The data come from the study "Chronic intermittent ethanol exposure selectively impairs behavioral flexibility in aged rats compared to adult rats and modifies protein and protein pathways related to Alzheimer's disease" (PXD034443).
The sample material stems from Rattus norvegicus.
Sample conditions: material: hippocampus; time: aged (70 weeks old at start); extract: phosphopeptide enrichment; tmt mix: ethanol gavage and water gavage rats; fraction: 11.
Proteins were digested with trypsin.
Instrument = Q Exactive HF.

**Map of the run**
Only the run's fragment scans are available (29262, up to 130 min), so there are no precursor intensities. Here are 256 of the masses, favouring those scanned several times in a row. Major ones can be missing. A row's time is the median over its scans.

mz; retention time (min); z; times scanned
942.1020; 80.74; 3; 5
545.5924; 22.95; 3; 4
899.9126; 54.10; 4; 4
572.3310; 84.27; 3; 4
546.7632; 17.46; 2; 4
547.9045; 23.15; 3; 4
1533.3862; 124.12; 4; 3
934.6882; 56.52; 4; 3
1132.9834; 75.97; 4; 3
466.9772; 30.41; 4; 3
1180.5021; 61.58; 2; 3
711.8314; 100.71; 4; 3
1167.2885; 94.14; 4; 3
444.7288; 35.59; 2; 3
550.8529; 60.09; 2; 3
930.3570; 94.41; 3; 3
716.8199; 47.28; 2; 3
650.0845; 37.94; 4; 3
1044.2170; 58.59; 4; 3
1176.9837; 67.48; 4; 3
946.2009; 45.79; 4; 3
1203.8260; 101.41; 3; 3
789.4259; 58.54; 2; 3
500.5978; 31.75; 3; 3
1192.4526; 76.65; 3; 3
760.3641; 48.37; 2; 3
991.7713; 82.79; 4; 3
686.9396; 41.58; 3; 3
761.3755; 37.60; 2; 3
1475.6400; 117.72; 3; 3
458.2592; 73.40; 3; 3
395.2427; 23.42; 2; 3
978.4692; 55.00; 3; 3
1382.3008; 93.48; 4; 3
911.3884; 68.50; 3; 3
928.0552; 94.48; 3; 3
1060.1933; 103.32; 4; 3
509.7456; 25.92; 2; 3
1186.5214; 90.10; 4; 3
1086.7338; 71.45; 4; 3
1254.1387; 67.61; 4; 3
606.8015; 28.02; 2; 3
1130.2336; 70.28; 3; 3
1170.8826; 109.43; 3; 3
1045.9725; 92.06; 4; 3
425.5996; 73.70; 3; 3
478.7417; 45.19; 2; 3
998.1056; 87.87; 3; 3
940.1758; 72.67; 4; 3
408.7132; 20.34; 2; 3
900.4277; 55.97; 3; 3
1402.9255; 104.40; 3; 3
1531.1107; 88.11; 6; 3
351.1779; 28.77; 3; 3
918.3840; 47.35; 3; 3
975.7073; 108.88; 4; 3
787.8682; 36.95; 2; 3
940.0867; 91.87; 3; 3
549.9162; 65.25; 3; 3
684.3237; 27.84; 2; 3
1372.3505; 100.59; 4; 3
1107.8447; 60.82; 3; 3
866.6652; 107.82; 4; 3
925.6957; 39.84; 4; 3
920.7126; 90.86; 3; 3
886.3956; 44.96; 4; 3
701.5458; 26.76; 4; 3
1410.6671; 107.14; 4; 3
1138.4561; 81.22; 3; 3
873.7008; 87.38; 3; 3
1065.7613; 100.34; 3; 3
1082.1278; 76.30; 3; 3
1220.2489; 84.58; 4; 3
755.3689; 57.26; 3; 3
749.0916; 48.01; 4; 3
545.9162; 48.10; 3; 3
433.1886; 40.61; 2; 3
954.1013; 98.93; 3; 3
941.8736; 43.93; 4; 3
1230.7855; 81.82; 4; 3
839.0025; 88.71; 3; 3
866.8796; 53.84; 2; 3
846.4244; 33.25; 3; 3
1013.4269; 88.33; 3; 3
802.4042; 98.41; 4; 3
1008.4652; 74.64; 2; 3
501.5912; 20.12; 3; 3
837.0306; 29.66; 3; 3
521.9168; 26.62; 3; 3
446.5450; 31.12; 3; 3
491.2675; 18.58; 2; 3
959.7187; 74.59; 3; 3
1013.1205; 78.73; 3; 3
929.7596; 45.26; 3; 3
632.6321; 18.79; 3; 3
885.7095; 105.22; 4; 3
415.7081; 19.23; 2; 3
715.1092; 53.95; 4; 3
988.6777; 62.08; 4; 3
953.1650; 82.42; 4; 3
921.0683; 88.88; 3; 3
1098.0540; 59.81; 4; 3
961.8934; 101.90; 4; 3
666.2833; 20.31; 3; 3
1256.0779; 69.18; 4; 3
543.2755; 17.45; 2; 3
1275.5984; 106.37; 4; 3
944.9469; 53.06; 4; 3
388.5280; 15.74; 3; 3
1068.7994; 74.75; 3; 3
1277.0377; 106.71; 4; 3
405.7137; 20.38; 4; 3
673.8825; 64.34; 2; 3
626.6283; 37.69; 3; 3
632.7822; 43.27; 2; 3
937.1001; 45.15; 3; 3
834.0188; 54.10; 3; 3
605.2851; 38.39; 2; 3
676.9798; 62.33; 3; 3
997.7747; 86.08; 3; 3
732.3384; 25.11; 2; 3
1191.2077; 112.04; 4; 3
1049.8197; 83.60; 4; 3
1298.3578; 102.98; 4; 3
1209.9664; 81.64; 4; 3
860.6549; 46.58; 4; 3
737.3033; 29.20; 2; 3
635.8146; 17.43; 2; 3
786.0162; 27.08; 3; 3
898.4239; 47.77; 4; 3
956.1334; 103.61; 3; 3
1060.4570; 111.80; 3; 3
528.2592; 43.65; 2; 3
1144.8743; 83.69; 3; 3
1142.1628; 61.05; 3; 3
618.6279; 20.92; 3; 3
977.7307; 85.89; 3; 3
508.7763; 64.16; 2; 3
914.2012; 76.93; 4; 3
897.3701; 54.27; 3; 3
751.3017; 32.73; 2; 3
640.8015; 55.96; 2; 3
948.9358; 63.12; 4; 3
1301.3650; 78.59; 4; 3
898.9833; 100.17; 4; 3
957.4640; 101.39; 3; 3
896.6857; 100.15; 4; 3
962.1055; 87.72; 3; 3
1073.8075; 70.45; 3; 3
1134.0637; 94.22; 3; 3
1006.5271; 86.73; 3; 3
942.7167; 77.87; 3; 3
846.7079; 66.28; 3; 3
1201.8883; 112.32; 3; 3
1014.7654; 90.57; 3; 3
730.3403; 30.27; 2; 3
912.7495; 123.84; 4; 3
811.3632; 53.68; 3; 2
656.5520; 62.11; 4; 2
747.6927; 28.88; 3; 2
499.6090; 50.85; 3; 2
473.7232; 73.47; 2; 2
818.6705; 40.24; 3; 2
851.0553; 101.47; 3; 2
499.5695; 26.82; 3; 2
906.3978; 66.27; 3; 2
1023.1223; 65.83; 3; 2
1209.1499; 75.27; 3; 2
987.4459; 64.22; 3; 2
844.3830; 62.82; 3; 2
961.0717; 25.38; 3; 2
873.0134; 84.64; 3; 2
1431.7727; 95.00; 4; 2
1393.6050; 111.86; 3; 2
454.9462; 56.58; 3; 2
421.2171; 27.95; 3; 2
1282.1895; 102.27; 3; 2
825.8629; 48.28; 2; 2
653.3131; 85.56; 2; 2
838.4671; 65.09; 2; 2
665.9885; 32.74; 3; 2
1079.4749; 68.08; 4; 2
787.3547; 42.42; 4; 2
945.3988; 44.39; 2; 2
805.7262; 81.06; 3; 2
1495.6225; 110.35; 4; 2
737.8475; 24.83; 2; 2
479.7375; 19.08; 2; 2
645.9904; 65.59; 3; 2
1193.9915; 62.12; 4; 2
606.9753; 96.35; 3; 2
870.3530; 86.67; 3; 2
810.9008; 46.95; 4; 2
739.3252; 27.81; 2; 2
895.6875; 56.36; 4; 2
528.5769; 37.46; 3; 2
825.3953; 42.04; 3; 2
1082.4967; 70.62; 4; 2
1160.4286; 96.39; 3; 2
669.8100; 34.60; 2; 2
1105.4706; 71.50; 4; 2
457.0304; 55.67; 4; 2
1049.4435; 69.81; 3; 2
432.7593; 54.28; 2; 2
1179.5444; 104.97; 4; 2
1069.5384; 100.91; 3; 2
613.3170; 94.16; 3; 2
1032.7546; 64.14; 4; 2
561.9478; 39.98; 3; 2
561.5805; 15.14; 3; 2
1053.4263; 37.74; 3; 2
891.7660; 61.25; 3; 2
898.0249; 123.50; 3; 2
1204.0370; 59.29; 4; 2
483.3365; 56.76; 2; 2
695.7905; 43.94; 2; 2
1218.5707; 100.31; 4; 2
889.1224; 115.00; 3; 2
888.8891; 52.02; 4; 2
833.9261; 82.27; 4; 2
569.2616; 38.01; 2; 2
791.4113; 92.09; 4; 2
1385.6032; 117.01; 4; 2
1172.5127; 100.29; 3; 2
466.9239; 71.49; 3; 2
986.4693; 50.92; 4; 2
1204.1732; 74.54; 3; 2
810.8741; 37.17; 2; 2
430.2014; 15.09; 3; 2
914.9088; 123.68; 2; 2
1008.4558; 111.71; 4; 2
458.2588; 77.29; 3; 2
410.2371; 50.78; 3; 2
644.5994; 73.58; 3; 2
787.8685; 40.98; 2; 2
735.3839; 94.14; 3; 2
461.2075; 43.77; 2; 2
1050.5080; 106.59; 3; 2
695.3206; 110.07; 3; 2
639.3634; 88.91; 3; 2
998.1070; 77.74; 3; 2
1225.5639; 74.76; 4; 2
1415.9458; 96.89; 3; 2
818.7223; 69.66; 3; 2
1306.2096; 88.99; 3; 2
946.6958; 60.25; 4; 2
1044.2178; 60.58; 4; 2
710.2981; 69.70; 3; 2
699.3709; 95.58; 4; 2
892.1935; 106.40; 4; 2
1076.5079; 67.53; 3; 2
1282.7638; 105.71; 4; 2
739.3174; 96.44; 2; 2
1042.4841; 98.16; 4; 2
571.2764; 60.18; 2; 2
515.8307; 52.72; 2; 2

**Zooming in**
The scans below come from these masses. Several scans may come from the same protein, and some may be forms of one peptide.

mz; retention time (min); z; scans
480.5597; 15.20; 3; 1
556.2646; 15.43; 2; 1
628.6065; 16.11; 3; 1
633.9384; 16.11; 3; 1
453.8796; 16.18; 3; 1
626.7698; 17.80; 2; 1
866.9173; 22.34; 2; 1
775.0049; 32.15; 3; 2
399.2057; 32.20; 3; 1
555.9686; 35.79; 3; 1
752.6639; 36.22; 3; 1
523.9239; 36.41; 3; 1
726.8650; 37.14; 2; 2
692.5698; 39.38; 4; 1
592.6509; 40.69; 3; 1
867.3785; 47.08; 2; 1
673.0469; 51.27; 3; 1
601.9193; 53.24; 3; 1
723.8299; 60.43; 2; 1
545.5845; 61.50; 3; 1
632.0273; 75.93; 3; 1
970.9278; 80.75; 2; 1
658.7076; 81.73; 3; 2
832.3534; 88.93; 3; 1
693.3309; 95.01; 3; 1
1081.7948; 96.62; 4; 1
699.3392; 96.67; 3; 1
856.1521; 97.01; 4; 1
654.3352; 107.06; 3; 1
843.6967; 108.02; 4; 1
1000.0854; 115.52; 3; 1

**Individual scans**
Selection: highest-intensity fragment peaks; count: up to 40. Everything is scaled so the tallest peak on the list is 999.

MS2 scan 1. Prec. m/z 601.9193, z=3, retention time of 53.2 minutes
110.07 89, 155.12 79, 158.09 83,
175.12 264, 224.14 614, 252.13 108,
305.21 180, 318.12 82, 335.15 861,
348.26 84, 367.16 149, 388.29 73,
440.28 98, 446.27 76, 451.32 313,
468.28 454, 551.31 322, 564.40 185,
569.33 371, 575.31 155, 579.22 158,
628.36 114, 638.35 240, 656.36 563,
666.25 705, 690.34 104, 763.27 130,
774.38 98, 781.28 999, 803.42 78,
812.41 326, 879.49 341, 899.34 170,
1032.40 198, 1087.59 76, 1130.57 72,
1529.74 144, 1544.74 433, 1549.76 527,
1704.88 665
Peak annotations:
* 175.12 = y1 +R
* 335.15 = y2 +C(+57.02)
* 579.22 = y4 +ED
* 666.25 = y5 +S
* 781.28 = y6 +D
* 468.28 = b1 +(+304.21)-Y
* 569.33 = b2 +T
* 656.36 = b3 +S
* 158.09 = y1-NH3
* 318.12 = y2-NH3
* 763.27 = y6-H2O
* 551.31 = b2-H2O
* 638.35 = b3-H2O
* 812.41 = b5-H3PO4
* 440.28 = a1
* 628.36 = a3
* 305.21 = cleaved tag
Suggested sequence: (+304.21)-YTSSS(+79.97)LDSEDC(+57.02)R, probability 60%; (+304.21)-YTSS(+79.97)SLDSEDC(+57.02)R, probability 40%

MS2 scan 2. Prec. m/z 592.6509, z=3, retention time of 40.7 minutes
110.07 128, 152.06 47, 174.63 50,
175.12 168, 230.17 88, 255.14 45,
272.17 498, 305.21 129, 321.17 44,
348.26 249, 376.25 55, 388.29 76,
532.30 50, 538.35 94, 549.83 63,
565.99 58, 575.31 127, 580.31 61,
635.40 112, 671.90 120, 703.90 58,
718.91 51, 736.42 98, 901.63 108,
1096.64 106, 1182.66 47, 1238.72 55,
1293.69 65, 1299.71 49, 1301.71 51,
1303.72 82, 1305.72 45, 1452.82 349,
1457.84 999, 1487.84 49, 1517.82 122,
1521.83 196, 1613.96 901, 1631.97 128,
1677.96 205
Peak annotations:
* 175.12 = y1 +R
* 272.17 = y2 +P
* 376.25 = b1 +(+304.21)-A
* 580.31 = b3 +GM(+15.99)
* 255.14 = y2-NH3
* 549.83 = y7-H3PO4 2+
* 703.90 = b8-H3PO4 2+
* 348.26 = a1
* 305.21 = cleaved tag
Suggested sequence: (+304.21)-AGM(+15.99)PVK(+304.21)ES(+79.97)PR, probability 65%

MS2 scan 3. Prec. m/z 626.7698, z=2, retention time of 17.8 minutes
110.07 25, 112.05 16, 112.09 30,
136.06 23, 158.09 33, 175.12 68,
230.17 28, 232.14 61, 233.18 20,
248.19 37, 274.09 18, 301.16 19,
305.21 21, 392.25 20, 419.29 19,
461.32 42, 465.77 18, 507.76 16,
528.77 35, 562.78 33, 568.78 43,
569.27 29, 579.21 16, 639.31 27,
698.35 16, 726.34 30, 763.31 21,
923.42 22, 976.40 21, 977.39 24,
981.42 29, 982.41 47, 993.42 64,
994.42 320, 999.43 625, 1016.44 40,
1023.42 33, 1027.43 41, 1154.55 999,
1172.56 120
Peak annotations:
* 175.12 = y1 +R
* 232.14 = y2 +G
* 392.25 = b1 +(+304.21)-S
* 639.31 = b3 +C(+57.02)S
* 726.34 = b4 +S
* 158.09 = y1-NH3
* 301.16 = y3-H3PO4
* 763.31 = y7-H3PO4
* 923.42 = b6-H3PO4
* 698.35 = a4
* 112.09 = Imm-R-NH3
* 305.21 = cleaved tag
Suggested sequence: (+304.21)-SC(+57.02)SSQS(+79.97)GR, probability 90%

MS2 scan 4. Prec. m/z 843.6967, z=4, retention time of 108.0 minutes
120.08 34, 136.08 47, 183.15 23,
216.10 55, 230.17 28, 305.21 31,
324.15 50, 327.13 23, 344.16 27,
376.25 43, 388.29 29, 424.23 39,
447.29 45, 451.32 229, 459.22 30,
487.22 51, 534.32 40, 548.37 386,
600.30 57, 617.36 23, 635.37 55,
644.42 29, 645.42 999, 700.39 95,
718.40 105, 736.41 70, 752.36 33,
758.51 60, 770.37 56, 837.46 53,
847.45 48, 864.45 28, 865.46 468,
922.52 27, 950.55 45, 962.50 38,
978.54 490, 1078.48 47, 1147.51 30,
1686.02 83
Peak annotations:
* 451.32 = y1 +K(+304.21)
* 548.37 = y2 +P
* 645.42 = y3 +P
* 758.51 = y4 +L
* 376.25 = b1 +(+304.21)-A
* 447.29 = b2 +A
* 534.32 = b3 +S
* 635.37 = b4 +T
* 736.41 = b5 +T
* 865.46 = b6 +E
* 978.54 = b7 +L
* 617.36 = b4-H2O
* 718.40 = b5-H2O
* 847.45 = b6-H2O
* 837.46 = a6
* 950.55 = a7
* 216.10 = int. SQ
* 324.15 = int. PPE
* 344.16 = int. SQQ
* 487.22 = int. PPEY
* 600.30 = int. PPEYL
* 136.08 = Imm-Y
* 305.21 = cleaved tag
Suggested sequence: (+304.21)-AASTTELPPEYLT(+79.97)SPLSQQSQLPPK(+304.21), probability 25%; (+304.21)-AASTTELPPEYLTS(+79.97)PLSQQSQLPPK(+304.21), probability 25%; (+304.21)-AASTTELPPEYLTSPLSQQS(+79.97)QLPPK(+304.21), probability 15%; (+304.21)-AASTTELPPEY(+79.97)LTSPLSQQSQLPPK(+304.21), probability 10%

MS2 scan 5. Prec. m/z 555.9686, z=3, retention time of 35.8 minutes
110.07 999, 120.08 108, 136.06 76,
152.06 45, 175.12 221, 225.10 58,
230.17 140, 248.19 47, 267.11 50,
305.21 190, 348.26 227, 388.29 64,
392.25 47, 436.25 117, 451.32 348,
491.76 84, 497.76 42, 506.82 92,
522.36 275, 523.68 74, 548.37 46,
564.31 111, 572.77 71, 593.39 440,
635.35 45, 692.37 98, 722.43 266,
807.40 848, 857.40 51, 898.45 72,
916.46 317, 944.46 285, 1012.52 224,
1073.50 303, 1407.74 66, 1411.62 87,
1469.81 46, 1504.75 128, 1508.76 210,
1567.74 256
Peak annotations:
* 451.32 = y1 +K(+304.21)
* 522.36 = y2 +A
* 593.39 = y3 +A
* 722.43 = y4 +E
* 436.25 = b1 +(+304.21)-M
* 564.31 = b2 +Q
* 635.35 = b3 +A
* 692.37 = b4 +G
* 807.40 = b5 +D
* 944.46 = b6 +H
* 1073.50 = b7 +E
* 572.77 = b8 2+ +A
* 916.46 = a6
* 267.11 = int. HE
* 110.07 = Imm-H
* 305.21 = cleaved tag
Suggested sequence: (+304.21)-MQAGDHEAAK(+304.21), probability 99%

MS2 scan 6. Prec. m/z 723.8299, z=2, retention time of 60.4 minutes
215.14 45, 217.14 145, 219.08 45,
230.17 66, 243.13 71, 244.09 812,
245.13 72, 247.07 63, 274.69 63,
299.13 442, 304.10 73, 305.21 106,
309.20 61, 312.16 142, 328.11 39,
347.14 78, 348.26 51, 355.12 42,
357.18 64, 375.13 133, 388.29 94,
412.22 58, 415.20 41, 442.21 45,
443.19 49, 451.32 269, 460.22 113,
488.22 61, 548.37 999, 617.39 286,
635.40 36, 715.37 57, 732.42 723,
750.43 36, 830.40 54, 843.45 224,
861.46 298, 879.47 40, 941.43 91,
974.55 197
Peak annotations: none
Suggested sequence: no peptide assigned

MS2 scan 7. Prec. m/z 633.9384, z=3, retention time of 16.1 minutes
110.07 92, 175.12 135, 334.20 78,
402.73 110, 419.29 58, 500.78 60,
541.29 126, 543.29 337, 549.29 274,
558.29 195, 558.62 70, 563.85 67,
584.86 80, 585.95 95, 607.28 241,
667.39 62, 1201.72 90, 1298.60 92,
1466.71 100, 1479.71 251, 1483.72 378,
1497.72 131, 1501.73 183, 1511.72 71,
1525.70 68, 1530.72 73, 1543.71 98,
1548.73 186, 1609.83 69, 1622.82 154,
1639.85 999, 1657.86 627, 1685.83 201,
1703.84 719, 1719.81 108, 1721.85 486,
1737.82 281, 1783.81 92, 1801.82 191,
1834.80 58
Peak annotations:
* 175.12 = y1 +R
* 607.28 = y5
* 543.29 = y5-CH4SO
* 667.39 = b3-H3PO4
* 334.20 = b3-H3PO4 2+
* 402.73 = b4-H3PO4 2+
* 110.07 = Imm-H
Suggested sequence: (+304.21)-RHS(+79.97)HSHS(+79.97)PM(+15.99)STR, probability 40%; (+304.21)-RHS(+79.97)HSHSPM(+15.99)S(+79.97)TR, probability 20%; (+304.21)-RHS(+79.97)HS(+79.97)HSPM(+15.99)STR, probability 20%; (+304.21)-RHS(+79.97)HSHSPM(+15.99)ST(+79.97)R, probability 10%

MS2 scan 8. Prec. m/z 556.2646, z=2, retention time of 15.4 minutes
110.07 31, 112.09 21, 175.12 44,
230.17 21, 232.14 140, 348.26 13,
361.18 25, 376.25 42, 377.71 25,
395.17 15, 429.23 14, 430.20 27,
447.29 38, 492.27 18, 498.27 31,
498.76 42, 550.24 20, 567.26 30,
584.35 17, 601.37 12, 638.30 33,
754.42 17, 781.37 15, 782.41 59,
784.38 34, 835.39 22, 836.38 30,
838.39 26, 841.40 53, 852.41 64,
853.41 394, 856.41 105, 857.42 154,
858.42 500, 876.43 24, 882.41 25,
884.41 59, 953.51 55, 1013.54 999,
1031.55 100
Peak annotations:
* 175.12 = y1 +R
* 232.14 = y2 +G
* 361.18 = y3 +E
* 376.25 = b1 +(+304.21)-A
* 447.29 = b2 +A
* 584.35 = b3 +H
* 430.20 = y4-H3PO4
* 567.26 = y5-H3PO4
* 638.30 = y6-H3PO4
* 782.41 = b5-H3PO4
* 348.26 = a1
* 110.07 = Imm-H
* 112.09 = Imm-R-NH3
Suggested sequence: (+304.21)-AAHS(+79.97)EGR, probability 90%

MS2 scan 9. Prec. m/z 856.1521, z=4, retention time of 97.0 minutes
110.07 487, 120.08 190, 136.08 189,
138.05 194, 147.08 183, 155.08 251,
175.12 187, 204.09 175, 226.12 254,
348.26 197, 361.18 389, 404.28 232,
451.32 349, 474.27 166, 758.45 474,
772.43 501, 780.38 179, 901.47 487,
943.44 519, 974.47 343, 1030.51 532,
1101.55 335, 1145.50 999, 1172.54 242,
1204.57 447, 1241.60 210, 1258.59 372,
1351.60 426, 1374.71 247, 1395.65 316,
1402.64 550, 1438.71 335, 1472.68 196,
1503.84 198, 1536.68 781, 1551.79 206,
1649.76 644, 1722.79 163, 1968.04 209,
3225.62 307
Peak annotations:
* 175.12 = y1 +R
* 780.38 = y8
* 943.44 = y9 +Y
* 1145.50 = y11 +SD
* 1258.59 = y12 +I
* 1395.65 = y13 +H
* 1722.79 = y16 +PTE
* 348.26 = a1
* 110.07 = Imm-H
* 120.08 = Imm-F
* 136.08 = Imm-Y
Suggested sequence: (+304.21)-AS(+79.97)SK(+304.21)NDLQS(+79.97)PTEHISDYGFGGVMGR, probability 50%; (+304.21)-ASS(+79.97)K(+304.21)NDLQS(+79.97)PTEHISDYGFGGVMGR, probability 30%; (+304.21)-AS(+79.97)S(+79.97)K(+304.21)NDLQSPTEHISDYGFGGVMGR, probability 10%

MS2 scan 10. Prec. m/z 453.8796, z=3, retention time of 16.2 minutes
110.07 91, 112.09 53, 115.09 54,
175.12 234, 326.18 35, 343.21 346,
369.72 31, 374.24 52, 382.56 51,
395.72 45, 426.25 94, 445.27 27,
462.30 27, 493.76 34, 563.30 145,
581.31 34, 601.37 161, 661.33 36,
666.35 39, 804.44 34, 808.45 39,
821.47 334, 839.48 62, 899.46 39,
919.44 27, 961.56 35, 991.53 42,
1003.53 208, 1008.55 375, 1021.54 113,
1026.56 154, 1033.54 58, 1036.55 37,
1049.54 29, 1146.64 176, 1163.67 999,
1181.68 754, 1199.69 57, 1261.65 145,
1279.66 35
Peak annotations:
* 175.12 = y1 +R
* 343.21 = y3 +PA
* 326.18 = y3-NH3
* 426.25 = y4-H3PO4
* 563.30 = y5-H3PO4
* 395.72 = y7-H3PO4 2+
* 445.27 = b2-H3PO4
* 601.37 = b3-H3PO4
* 369.72 = b4-H3PO4 2+
* 919.44 = b5-H3PO4
* 110.07 = Imm-H
* 112.09 = Imm-R-NH3
Suggested sequence: (+304.21)-S(+79.97)ARHT(+79.97)PAR, probability 99%

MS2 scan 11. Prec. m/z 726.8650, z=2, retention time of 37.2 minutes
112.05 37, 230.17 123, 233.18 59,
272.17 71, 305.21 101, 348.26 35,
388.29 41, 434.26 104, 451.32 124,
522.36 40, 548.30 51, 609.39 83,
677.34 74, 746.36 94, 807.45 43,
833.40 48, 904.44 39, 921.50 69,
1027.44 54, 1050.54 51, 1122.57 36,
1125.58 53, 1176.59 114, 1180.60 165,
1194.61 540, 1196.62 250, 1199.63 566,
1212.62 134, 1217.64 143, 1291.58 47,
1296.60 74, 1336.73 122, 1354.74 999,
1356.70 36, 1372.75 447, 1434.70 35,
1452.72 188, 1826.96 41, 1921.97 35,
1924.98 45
Peak annotations:
* 451.32 = y1 +K(+304.21)
* 522.36 = y2 +A
* 609.39 = y3 +S
* 434.26 = b1 +(+304.21)-E
* 548.30 = b2 +N
* 677.34 = b3 +E
* 807.45 = y5-H3PO4
* 921.50 = y6-H3PO4
* 746.36 = b4-H3PO4
* 833.40 = b5-H3PO4
* 904.44 = b6-H3PO4
* 1452.72 = prec
* 305.21 = cleaved tag
Suggested sequence: (+304.21)-ENES(+79.97)SAK(+304.21), probability 90%

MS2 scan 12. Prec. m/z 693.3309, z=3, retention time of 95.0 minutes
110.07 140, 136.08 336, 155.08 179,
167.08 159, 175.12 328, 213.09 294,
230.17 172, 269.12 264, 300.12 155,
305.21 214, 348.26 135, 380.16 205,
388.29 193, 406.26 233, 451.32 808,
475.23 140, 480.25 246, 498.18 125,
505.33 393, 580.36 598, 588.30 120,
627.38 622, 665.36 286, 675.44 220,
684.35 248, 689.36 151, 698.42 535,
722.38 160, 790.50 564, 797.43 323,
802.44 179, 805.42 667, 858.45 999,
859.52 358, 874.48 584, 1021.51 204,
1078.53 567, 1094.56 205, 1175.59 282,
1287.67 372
Peak annotations:
* 175.12 = y1 +R
* 627.38 = y5
* 698.42 = y6 +A
* 858.45 = y7 +C(+57.02)
* 1021.51 = y8 +Y
* 1078.53 = y9 +G
* 1175.59 = y10 +P
* 406.26 = b1 +(+304.21)-T
* 505.33 = b2 +V
* 665.36 = b3 +C(+57.02)
* 722.38 = b4 +G
* 805.42 = b5-H3PO4
* 155.08 = int. PG
* 136.08 = Imm-Y
* 305.21 = cleaved tag
Suggested sequence: (+304.21)-TVC(+57.02)GT(+79.97)PGYC(+57.02)APEILR, probability 99%

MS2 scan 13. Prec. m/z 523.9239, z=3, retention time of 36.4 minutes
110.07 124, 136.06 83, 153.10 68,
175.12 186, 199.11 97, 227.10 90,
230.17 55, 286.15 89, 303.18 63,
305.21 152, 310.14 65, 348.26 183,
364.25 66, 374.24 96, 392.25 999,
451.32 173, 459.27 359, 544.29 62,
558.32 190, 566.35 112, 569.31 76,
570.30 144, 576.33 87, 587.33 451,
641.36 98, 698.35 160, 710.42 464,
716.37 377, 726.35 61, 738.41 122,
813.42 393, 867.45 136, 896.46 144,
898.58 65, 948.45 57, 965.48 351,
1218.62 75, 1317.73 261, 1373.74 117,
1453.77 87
Peak annotations:
* 175.12 = y1 +R
* 303.18 = y2 +Q
* 459.27 = y4 +GV
* 587.33 = y5 +Q
* 716.37 = y6 +E
* 813.42 = y7 +P
* 392.25 = b1 +(+304.21)-S
* 576.33 = b3 +PS
* 286.15 = y2-NH3
* 570.30 = y5-NH3
* 698.35 = y6-H2O
* 896.46 = y8-H3PO4
* 558.32 = b3-H2O
* 364.25 = a1
* 199.11 = int. PE-CO
* 227.10 = int. PE
* 305.21 = cleaved tag
Suggested sequence: (+304.21)-SPST(+79.97)PEQGVQR, probability 98%

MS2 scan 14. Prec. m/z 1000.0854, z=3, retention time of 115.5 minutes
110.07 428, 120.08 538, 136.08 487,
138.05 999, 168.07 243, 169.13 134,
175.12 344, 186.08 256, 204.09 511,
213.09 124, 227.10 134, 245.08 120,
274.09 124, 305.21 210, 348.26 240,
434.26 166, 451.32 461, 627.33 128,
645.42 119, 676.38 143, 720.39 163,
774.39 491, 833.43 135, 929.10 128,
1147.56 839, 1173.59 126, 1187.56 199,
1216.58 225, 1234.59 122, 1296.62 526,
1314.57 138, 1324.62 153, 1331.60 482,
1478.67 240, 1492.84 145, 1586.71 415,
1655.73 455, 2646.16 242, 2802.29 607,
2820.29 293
Peak annotations:
* 175.12 = y1 +R
* 627.33 = y5
* 774.39 = y6 +F
* 1147.56 = y9 +PFE
* 434.26 = b1 +(+304.21)-E
* 833.43 = b6
* 1216.58 = y10-H3PO4
* 1331.60 = y11-H3PO4
* 1478.67 = y12-H3PO4
* 1187.56 = b12-H3PO4
* 1324.62 = b13-H3PO4
* 1586.71 = b15-H3PO4
* 110.07 = Imm-H
* 120.08 = Imm-F
* 305.21 = cleaved tag
Suggested sequence: (+304.21)-EGLN(+0.98)GGGGGGGS(+79.97)HFDS(+79.97)PFEFGFTFR, probability 90%

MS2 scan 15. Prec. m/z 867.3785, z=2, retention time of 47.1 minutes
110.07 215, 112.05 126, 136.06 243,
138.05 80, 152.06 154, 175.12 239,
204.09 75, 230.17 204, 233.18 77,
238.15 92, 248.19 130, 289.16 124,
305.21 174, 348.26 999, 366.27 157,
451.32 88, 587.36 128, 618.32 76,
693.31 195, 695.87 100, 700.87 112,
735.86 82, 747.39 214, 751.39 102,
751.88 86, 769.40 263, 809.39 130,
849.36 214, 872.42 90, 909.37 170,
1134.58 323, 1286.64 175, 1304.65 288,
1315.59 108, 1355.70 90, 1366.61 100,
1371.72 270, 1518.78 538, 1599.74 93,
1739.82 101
Peak annotations: none
Suggested sequence: not identified

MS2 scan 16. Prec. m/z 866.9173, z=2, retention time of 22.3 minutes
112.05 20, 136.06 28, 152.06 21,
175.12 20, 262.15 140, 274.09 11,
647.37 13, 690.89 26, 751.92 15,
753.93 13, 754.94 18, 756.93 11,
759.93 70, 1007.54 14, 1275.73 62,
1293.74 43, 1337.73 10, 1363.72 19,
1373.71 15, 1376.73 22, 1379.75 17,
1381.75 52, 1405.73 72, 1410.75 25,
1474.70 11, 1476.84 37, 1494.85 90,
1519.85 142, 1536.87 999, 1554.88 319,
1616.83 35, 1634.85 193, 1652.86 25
Peak annotations:
* 175.12 = y1 +R
* 262.15 = y2 +S
* 1007.54 = y6-H3PO4
* 1373.71 = b6-H3PO4
Suggested sequence: (+304.21)-S(+79.97)RS(+79.97)K(+304.21)EDSR, probability 50%; (+304.21)-S(+79.97)RSK(+304.21)EDS(+79.97)R, probability 35%

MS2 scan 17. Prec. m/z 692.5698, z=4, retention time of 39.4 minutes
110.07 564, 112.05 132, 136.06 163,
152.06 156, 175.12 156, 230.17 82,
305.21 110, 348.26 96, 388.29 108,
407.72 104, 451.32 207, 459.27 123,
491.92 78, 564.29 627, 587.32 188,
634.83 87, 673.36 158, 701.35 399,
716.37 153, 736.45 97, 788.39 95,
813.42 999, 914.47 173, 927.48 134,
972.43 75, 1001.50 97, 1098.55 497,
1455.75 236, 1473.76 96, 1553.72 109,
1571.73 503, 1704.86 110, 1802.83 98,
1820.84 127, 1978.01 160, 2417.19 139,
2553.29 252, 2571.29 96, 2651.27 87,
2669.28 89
Relative to scan 13, the neutral mass is about 1197.50 Da heavier. Recurring here: that scan's y1, y4, y5, y6 and y7.
Peak annotations:
* 175.12 = y1 +R
* 459.27 = y4 +GVQ
* 587.32 = y5 +Q
* 716.37 = y6 +E
* 813.42 = y7 +P
* 914.47 = y8 +T
* 1001.50 = y9 +S
* 1098.55 = y10 +P
* 564.29 = b3 +(+304.21)-GSD
* 701.35 = b4 +H
* 788.39 = b5 +S
* 972.43 = b7-H3PO4
* 1571.73 = b9-H3PO4
* 673.36 = a4
* 110.07 = Imm-H
* 305.21 = cleaved tag
Suggested sequence: (+304.21)-GSDHSS(+79.97)DK(+304.21)S(+79.97)PSTPEQGVQR, probability 95%

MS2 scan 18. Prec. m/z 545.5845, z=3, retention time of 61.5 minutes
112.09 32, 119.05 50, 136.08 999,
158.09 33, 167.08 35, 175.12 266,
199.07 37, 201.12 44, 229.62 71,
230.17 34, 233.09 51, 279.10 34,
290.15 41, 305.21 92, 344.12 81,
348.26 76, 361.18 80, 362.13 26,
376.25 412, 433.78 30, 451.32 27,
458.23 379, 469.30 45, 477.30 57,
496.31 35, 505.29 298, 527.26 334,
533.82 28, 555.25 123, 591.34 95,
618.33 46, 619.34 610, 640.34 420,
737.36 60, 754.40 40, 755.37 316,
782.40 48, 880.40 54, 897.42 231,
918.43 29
Peak annotations:
* 175.12 = y1 +R
* 290.15 = y2 +D
* 361.18 = y3 +A
* 458.23 = y4 +P
* 229.62 = y4 2+
* 376.25 = b1 +(+304.21)-A
* 505.29 = b2 +E
* 619.34 = b3 +N
* 782.40 = b4 +Y
* 897.42 = b5 +D
* 158.09 = y1-NH3
* 527.26 = y5-H3PO4
* 640.34 = y6-H3PO4
* 755.37 = y7-H3PO4
* 918.43 = y8-H3PO4
* 880.40 = b5-NH3
* 348.26 = a1
* 477.30 = a2
* 591.34 = a3
* 754.40 = a4
* 279.10 = int. YD
* 112.09 = Imm-R-NH3
* 136.08 = Imm-Y
* 305.21 = cleaved tag
Suggested sequence: (+304.21)-AENYDIS(+79.97)PADR, probability 99%

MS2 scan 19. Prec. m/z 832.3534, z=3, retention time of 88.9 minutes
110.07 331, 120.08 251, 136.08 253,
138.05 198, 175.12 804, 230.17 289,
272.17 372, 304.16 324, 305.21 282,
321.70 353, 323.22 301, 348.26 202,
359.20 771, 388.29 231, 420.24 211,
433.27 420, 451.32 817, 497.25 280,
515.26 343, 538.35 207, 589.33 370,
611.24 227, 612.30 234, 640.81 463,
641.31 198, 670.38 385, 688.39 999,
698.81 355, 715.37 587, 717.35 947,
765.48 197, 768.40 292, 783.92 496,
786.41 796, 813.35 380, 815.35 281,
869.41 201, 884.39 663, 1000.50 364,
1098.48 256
Peak annotations:
* 175.12 = y1 +R
* 359.20 = y3 +PS
* 813.35 = y7
* 884.39 = y8 +A
* 1098.48 = y10 +DV
* 433.27 = b1 +(+304.21)-Q
* 515.26 = y5-H3PO4
* 715.37 = y7-H3PO4
* 786.41 = y8-H3PO4
* 1000.50 = y10-H3PO4
* 589.33 = b3-H3PO4
* 688.39 = b4-H3PO4
* 869.41 = b5-H3PO4
* 305.21 = cleaved tag
Suggested sequence: (+304.21)-QSS(+79.97)VT(+79.97)SQSQDVASLSS(+79.97)PSR, probability 20%; (+304.21)-QS(+79.97)SVT(+79.97)SQSQDVASLSS(+79.97)PSR, probability 15%; (+304.21)-QSS(+79.97)VTS(+79.97)QSQDVASLSS(+79.97)PSR, probability 15%; (+304.21)-QSS(+79.97)VTSQS(+79.97)QDVASLSS(+79.97)PSR, probability 10%

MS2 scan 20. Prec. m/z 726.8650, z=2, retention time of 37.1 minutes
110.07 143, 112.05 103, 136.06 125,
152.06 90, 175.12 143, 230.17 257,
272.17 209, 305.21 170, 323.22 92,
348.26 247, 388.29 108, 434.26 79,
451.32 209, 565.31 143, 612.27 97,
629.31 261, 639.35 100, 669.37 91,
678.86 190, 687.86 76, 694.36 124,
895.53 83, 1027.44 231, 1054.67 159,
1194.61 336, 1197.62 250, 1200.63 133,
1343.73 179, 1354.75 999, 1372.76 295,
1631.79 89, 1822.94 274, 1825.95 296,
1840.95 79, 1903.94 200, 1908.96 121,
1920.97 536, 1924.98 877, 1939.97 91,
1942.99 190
Peak annotations:
* 451.32 = y1 +K(+304.21)
* 434.26 = b1 +(+304.21)-E
* 305.21 = cleaved tag
Suggested sequence: (+304.21)-ENES(+79.97)SAK(+304.21), probability 45%; (+304.21)-ENESS(+79.97)AK(+304.21), probability 40%

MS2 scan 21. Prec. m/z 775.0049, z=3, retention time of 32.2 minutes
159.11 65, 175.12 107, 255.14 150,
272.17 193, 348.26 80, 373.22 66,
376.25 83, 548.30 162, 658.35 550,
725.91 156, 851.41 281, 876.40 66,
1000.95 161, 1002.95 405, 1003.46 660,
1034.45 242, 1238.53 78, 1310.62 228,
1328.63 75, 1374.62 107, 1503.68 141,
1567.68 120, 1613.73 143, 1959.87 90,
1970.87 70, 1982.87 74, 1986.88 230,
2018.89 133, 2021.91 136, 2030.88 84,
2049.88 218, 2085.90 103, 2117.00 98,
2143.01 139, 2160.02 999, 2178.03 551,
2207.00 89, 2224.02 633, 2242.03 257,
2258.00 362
Peak annotations:
* 175.12 = y1 +R
* 272.17 = y2 +P
* 373.22 = y3 +T
* 658.35 = y6 +PST
* 1238.53 = y10
* 376.25 = b1 +(+304.21)-A
* 548.30 = b3 +GD
* 851.41 = b6 +STD
* 255.14 = y2-NH3
* 1374.62 = y12-H3PO4
* 1567.68 = b12-H3PO4
* 348.26 = a1
Suggested sequence: (+304.21)-AGDSTDM(+15.99)SPC(+57.02)RS(+79.97)PSTTPR, probability 95%

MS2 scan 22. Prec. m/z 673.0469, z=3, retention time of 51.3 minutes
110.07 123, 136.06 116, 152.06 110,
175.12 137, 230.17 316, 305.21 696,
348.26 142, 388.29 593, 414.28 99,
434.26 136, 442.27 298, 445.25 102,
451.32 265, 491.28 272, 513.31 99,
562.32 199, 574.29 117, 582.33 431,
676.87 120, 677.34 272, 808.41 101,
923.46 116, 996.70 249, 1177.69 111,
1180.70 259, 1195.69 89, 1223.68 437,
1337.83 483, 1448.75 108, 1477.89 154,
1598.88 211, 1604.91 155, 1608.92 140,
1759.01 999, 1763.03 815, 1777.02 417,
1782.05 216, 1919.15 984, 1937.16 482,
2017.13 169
Peak annotations:
* 451.32 = y1 +K(+304.21)
* 996.70 = y3 +IK(+304.21)
* 1337.83 = y6 +PED
* 442.27 = b1 +(+304.21)-H
* 513.31 = b2 +A
* 1477.89 = y8-H3PO4
* 582.33 = b3-H3PO4
* 923.46 = b6-H3PO4
* 414.28 = a1
* 2017.13 = prec
* 110.07 = Imm-H
* 305.21 = cleaved tag
Suggested sequence: (+304.21)-HAS(+79.97)PEDIK(+304.21)K(+304.21), probability 99%

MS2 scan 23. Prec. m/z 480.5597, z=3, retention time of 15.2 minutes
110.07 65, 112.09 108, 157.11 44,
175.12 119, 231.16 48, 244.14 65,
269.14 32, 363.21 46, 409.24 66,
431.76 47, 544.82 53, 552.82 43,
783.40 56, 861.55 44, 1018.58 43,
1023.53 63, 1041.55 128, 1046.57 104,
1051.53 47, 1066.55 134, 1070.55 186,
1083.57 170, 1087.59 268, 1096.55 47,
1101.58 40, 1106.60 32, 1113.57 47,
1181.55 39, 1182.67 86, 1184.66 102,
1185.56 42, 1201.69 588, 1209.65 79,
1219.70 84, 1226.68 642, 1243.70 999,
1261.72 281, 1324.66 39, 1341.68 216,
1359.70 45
Peak annotations:
* 175.12 = y1 +R
* 231.16 = b1 2+ +(+304.21)-R
* 157.11 = y1-H2O
* 244.14 = y2-H3PO4
* 110.07 = Imm-H
* 112.09 = Imm-R-NH3
Suggested sequence: (+304.21)-RHYT(+79.97)RS(+79.97)R, probability 45%; (+304.21)-RHY(+79.97)TRS(+79.97)R, probability 45%

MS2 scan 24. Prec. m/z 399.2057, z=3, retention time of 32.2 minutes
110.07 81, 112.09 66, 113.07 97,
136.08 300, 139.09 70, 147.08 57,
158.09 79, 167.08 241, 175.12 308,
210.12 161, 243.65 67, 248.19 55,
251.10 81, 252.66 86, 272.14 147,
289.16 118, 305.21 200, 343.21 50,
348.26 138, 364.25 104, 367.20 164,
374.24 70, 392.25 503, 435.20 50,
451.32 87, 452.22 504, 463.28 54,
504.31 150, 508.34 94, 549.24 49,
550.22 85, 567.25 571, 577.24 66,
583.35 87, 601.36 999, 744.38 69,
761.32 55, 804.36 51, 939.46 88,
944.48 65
Peak annotations:
* 175.12 = y1 +R
* 289.16 = y2 +N
* 452.22 = y3 +Y
* 567.25 = y4 +D
* 804.36 = y7 +AS(-18.01)P
* 392.25 = b1 +(+304.21)-S
* 463.28 = b2 +A
* 744.38 = b5 +S(-18.01)PD
* 158.09 = y1-NH3
* 272.14 = y2-NH3
* 435.20 = y3-NH3
* 549.24 = y4-H2O
* 550.22 = y4-NH3
* 364.25 = a1
* 504.31 = a3
* 139.09 = int. S(-18.01)P-CO
* 167.08 = int. S(-18.01)P
* 112.09 = Imm-R-NH3
* 136.08 = Imm-Y
* 305.21 = cleaved tag
Suggested sequence: (+304.21)-SAS(-18.01)PDYNR, probability 85%

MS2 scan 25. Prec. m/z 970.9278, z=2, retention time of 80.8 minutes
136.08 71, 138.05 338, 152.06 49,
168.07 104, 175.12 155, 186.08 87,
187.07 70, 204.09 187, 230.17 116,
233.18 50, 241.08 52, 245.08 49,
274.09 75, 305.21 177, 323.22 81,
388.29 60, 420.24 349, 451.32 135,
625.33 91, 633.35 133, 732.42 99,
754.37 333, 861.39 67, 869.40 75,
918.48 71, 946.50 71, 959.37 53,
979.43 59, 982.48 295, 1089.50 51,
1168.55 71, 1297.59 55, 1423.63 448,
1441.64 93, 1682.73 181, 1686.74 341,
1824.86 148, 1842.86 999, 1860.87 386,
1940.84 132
Peak annotations:
* 175.12 = y1 +R
* 625.33 = y5
* 754.37 = y6 +E
* 869.40 = y7 +D
* 982.48 = y8 +I
* 1168.55 = y10 +AD
* 1297.59 = y11 +E
* 420.24 = b1 +(+304.21)-N(+0.98)
* 959.37 = b6
* 1423.63 = y13-H3PO4
* 861.39 = b6-H3PO4
* 1089.50 = b8-H3PO4
* 1940.84 = prec
* 136.08 = Imm-Y
* 305.21 = cleaved tag
Suggested sequence: (+304.21)-N(+0.98)GS(+79.97)EADIDESLYSR, probability 90%

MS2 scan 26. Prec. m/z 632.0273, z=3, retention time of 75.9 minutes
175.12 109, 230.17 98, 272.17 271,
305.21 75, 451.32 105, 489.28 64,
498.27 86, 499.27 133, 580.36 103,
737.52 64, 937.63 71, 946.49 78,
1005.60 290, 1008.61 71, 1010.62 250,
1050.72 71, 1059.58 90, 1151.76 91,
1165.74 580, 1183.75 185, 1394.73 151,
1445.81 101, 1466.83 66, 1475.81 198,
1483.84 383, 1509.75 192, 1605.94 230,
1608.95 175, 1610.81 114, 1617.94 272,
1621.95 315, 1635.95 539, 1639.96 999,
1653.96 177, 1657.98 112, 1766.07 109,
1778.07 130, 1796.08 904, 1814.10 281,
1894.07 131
Peak annotations:
* 175.12 = y1 +R
* 489.28 = y4 +LNS
* 737.52 = b1 +(+304.21)-K(+304.21)
* 937.63 = b3 +LS
* 1050.72 = b4 +L
* 1151.76 = b5 +T
* 946.49 = y9-H3PO4
* 1059.58 = y10-H3PO4
* 1894.07 = prec
* 305.21 = cleaved tag
Suggested sequence: (+304.21)-K(+304.21)LSLTSS(+79.97)LNSR, probability 45%; (+304.21)-K(+304.21)LSLTS(+79.97)SLNSR, probability 45%

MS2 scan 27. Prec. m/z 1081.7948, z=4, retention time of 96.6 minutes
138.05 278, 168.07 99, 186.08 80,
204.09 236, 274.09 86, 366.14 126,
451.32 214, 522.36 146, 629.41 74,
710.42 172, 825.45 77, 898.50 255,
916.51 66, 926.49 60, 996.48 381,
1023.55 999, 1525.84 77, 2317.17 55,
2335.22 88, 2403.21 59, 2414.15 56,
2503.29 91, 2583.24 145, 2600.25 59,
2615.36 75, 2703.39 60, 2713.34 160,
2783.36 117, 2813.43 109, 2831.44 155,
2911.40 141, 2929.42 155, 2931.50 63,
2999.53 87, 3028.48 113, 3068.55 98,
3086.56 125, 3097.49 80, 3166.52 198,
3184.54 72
Peak annotations:
* 451.32 = y1 +K(+304.21)
* 522.36 = y2 +A
* 710.42 = y4 +GM
* 825.45 = y5 +N(+0.98)
* 926.49 = y6 +T
* 1023.55 = y7 +P
* 996.48 = b6
* 1525.84 = b8 +PK(+304.21)
* 2414.15 = b17
* 2713.34 = b20 +SVL
* 2929.42 = b22 +SE
* 3028.48 = b23 +V
* 629.41 = b3-H3PO4
* 898.50 = b6-H3PO4
* 2403.21 = b18-H3PO4
* 2583.24 = b19-NH3
* 2615.36 = b20-H3PO4
* 2783.36 = b21-NH3
* 2831.44 = b22-H3PO4
* 2911.40 = b22-H2O
* 3184.54 = b25-H2O
Suggested sequence: (+304.21)-RVS(+79.97)GPDPK(+304.21)PGSNC(+57.02)SSAQSVLSEVSSVPTN(+0.98)GMAK(+304.21), probability 90%

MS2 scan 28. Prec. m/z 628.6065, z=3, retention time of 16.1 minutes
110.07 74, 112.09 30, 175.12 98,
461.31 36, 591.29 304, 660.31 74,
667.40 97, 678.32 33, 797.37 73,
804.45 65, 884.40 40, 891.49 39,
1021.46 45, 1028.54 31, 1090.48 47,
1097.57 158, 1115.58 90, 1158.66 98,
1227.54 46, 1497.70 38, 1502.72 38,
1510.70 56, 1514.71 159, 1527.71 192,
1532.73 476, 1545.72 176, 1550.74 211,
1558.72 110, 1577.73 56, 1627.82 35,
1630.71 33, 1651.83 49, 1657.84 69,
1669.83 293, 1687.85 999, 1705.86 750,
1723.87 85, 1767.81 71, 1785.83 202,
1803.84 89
Peak annotations:
* 175.12 = y1 +R
* 591.29 = y5
* 461.31 = b1 +(+304.21)-R
* 660.31 = y6-H3PO4
* 797.37 = y7-H3PO4
* 884.40 = y8-H3PO4
* 1021.46 = y9-H3PO4
* 667.40 = b3-H3PO4
* 804.45 = b4-H3PO4
* 891.49 = b5-H3PO4
* 1028.54 = b6-H3PO4
* 1510.70 = b10-H3PO4
* 110.07 = Imm-H
* 112.09 = Imm-R-NH3
Suggested sequence: (+304.21)-RHS(+79.97)HSHS(+79.97)PMSTR, probability 98%

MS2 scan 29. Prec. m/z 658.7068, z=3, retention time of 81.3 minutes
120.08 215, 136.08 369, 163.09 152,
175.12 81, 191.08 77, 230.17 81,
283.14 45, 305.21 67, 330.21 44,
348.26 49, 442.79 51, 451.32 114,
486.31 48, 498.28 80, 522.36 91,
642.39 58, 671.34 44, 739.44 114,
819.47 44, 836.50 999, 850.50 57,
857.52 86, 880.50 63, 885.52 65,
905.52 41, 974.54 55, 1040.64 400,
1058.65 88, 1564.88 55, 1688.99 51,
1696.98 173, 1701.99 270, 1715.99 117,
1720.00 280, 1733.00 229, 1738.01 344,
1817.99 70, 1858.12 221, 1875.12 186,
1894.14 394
Peak annotations:
* 175.12 = y1 +R
* 642.39 = y6
* 739.44 = y7 +P
* 836.50 = y8 +P
* 442.79 = b2 2+ +(+304.21)-K(+304.21)F
* 486.31 = b3 2+ +S
* 819.47 = y8-NH3
* 905.52 = y9-H3PO4
* 1040.64 = b4-H3PO4
* 120.08 = Imm-F
* 305.21 = cleaved tag
Suggested sequence: (+304.21)-K(+304.21)FSS(+79.97)PPPLAVSR, probability 99%

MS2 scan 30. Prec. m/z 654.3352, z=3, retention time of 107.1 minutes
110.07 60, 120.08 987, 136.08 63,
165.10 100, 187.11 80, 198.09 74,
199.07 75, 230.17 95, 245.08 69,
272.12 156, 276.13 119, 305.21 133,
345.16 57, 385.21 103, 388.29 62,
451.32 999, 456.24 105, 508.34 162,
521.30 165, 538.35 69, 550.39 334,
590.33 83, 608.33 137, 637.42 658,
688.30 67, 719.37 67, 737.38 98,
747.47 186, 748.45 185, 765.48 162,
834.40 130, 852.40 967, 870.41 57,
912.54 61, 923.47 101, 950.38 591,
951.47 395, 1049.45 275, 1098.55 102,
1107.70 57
Peak annotations:
* 451.32 = y1 +K(+304.21)
* 550.39 = y2 +V
* 637.42 = y3 +S
* 765.48 = y4 +Q
* 912.54 = y5 +F
* 950.38 = b5
* 1049.45 = b6 +V
* 747.47 = y4-H2O
* 748.45 = y4-NH3
* 521.30 = b2-H3PO4
* 608.33 = b3-H3PO4
* 688.30 = b3-H2O
* 737.38 = b4-H3PO4
* 852.40 = b5-H3PO4
* 951.47 = b6-H3PO4
* 1098.55 = b7-H3PO4
* 187.11 = int. SV
* 245.08 = int. ED
* 276.13 = int. FQ
* 120.08 = Imm-F
* 305.21 = cleaved tag
Suggested sequence: (+304.21)-S(+79.97)FSEDVFQSVK(+304.21), probability 90%; (+304.21)-SFS(+79.97)EDVFQSVK(+304.21), probability 5%

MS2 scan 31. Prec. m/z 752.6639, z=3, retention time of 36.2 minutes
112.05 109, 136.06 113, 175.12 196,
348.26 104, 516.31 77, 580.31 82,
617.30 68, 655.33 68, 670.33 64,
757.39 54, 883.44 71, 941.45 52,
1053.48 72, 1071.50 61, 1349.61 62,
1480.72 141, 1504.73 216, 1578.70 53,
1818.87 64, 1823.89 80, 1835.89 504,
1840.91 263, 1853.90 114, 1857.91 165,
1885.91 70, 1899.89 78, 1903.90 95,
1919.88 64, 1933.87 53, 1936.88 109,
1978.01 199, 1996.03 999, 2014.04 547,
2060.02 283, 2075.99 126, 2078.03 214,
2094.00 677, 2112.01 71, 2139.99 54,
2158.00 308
Peak annotations:
* 175.12 = y1 +R
* 617.30 = y6
* 1053.48 = y9 +LRS(+79.97)
* 580.31 = b2 +(+304.21)-M(+15.99)Q
* 1578.70 = y15-H3PO4
* 516.31 = b2-CH4SO
Suggested sequence: (+304.21)-M(+15.99)QPQS(+79.97)SGSLRS(+79.97)NAGAER, probability 30%; (+304.21)-M(+15.99)QPQSS(+79.97)GSLRS(+79.97)NAGAER, probability 15%; (+304.21)-M(+15.99)QPQSSGS(+79.97)LRS(+79.97)NAGAER, probability 15%; (+304.21)-M(+15.99)QPQS(+79.97)SGS(+79.97)LRSNAGAER, probability 10%

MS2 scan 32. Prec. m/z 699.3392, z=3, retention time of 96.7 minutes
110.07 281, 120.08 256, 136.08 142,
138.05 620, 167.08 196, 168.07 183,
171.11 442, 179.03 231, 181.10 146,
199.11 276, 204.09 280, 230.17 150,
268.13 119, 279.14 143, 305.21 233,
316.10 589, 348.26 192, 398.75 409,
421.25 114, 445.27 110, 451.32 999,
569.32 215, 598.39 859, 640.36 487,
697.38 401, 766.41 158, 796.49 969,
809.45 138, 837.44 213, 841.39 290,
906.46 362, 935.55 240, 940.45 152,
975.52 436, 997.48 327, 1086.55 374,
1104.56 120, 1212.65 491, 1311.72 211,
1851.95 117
Peak annotations:
* 451.32 = y1 +K(+304.21)
* 598.39 = y2 +F
* 796.49 = y4 +PT
* 398.75 = y4 2+
* 569.32 = b2 +(+304.21)-YT
* 640.36 = b3 +A
* 697.38 = b4 +G
* 766.41 = b5-H3PO4
* 837.44 = b6-H3PO4
* 171.11 = int. PT-CO
* 181.10 = int. PT-H2O
* 199.11 = int. PT
* 120.08 = Imm-F
* 136.08 = Imm-Y
* 305.21 = cleaved tag
Suggested sequence: (+304.21)-YTAGS(+79.97)AS(+79.97)PTPTFK(+304.21), probability 65%; (+304.21)-YTAGSAS(+79.97)PT(+79.97)PTFK(+304.21), probability 20%; (+304.21)-YTAGS(+79.97)ASPT(+79.97)PTFK(+304.21), probability 10%

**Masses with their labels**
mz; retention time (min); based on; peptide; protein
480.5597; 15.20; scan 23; (+304.21)-RHYT(+79.97)RS(+79.97)R (site uncertain); Tra2b
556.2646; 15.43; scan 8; (+304.21)-AAHS(+79.97)EGR; Cct2
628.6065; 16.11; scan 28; (+304.21)-RHS(+79.97)HSHS(+79.97)PMSTR; Tra2b
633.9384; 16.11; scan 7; (+304.21)-RHS(+79.97)HSHS(+79.97)PM(+15.99)STR (site uncertain); Tra2b
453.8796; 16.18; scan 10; (+304.21)-S(+79.97)ARHT(+79.97)PAR; Tra2b
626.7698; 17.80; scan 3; (+304.21)-SC(+57.02)SSQS(+79.97)GR; Gramd1b
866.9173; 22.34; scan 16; (+304.21)-S(+79.97)RS(+79.97)K(+304.21)EDSR (site uncertain); Tra2b
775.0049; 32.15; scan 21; (+304.21)-AGDSTDM(+15.99)SPC(+57.02)RS(+79.97)PSTTPR; Rasgrf2
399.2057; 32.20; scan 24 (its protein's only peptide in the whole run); (+304.21)-SAS(-18.01)PDYNR; Trip12 (rests on one peptide)
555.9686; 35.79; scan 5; (+304.21)-MQAGDHEAAK(+304.21); Camk4
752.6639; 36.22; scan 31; (+304.21)-M(+15.99)QPQS(+79.97)SGSLRS(+79.97)NAGAER (only a guess); Bltp1, if the peptide is right
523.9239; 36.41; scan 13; (+304.21)-SPST(+79.97)PEQGVQR; Gramd1b
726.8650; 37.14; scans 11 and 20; (+304.21)-ENES(+79.97)SAK(+304.21); Bltp1
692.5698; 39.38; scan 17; (+304.21)-GSDHSS(+79.97)DK(+304.21)S(+79.97)PSTPEQGVQR; Gramd1b
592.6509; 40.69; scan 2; (+304.21)-AGM(+15.99)PVK(+304.21)ES(+79.97)PR (uncertain); Bltp1, if the peptide is right
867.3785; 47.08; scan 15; not assigned; -
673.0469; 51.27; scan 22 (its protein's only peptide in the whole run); (+304.21)-HAS(+79.97)PEDIK(+304.21)K(+304.21); Dnajb6 (rests on one peptide)
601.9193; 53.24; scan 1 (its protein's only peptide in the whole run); (+304.21)-YTSSS(+79.97)LDSEDC(+57.02)R (site uncertain); Tenm2 (rests on one peptide)
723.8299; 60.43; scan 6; not assigned; -
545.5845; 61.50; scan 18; (+304.21)-AENYDIS(+79.97)PADR; Uba1
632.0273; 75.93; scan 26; (+304.21)-K(+304.21)LSLTSS(+79.97)LNSR (site uncertain); Rasgrf2
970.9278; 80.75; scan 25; (+304.21)-N(+0.98)GS(+79.97)EADIDESLYSR; Uba1
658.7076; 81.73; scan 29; (+304.21)-K(+304.21)FSS(+79.97)PPPLAVSR; Rasgrf2
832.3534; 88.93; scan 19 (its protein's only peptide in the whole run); (+304.21)-QSS(+79.97)VT(+79.97)SQSQDVASLSS(+79.97)PSR (only a guess); Atp2b2, if the peptide is right (rests on one peptide)
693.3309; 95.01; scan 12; (+304.21)-TVC(+57.02)GT(+79.97)PGYC(+57.02)APEILR; Camk4
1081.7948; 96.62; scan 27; (+304.21)-RVS(+79.97)GPDPK(+304.21)PGSNC(+57.02)SSAQSVLSEVSSVPTN(+0.98)GMAK(+304.21); Uba1
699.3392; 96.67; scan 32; (+304.21)-YTAGS(+79.97)AS(+79.97)PTPTFK(+304.21) (site uncertain); Bltp1
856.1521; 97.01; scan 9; (+304.21)-AS(+79.97)SK(+304.21)NDLQS(+79.97)PTEHISDYGFGGVMGR (site uncertain); Srgap3
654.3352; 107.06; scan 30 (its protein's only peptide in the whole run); (+304.21)-S(+79.97)FSEDVFQSVK(+304.21) (site uncertain); Akap11 (rests on one peptide)
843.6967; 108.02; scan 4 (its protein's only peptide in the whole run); (+304.21)-AASTTELPPEYLT(+79.97)SPLSQQSQLPPK(+304.21) (only a guess); Hgs, if the peptide is right (rests on one peptide)
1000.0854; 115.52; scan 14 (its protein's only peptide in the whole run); (+304.21)-EGLN(+0.98)GGGGGGGS(+79.97)HFDS(+79.97)PFEFGFTFR; Dnajb6 (rests on one peptide)

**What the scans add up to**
- Scans 3, 13 and 17: 3 peptides of GRAM domain containing 1B (Gramd1b, A0ABK0LIC7). These scans cover residues 189-215 of its 882 residues.
- Scans 5 and 12: 2 peptides of Calcium/calmodulin-dependent protein kinase type IV (Camk4, P13234). These scans cover residues 196-210 and 372-381 of its 474 residues.
- Scans 7, 10, 16, 23 and 28: 4 peptides of Transformer-2 protein homolog beta (Tra2b, P62997). These scans cover residues 29-44, 66-72 and 93-104 of its 288 residues.
- Scans 11, 20 and 32: 2 peptides of Bridge-like lipid transfer protein family member 1 (Bltp1, F1LVK0). These scans cover residues 792-798 and 2597-2609 of its 5042 residues. Scans 2 and 31 may belong here too.
- Scans 14 and 22: 2 peptides of DnaJ homolog subfamily B member 6 (Dnajb6, Q6AYU3). These scans cover residues 13-21 and 71-95 of its 357 residues.
- Scans 18, 25 and 27: 3 peptides of Ubiquitin-like modifier-activating enzyme 1 (Uba1, Q5U300). These scans cover residues 11-57 and 870-880 of its 1058 residues.
- Scans 21, 26 and 29: 3 peptides of Ras-specific guanine nucleotide-releasing factor 2 (Rasgrf2, Q99JE4). These scans cover residues 723-734, 743-753 and 794-811 of its 1190 residues.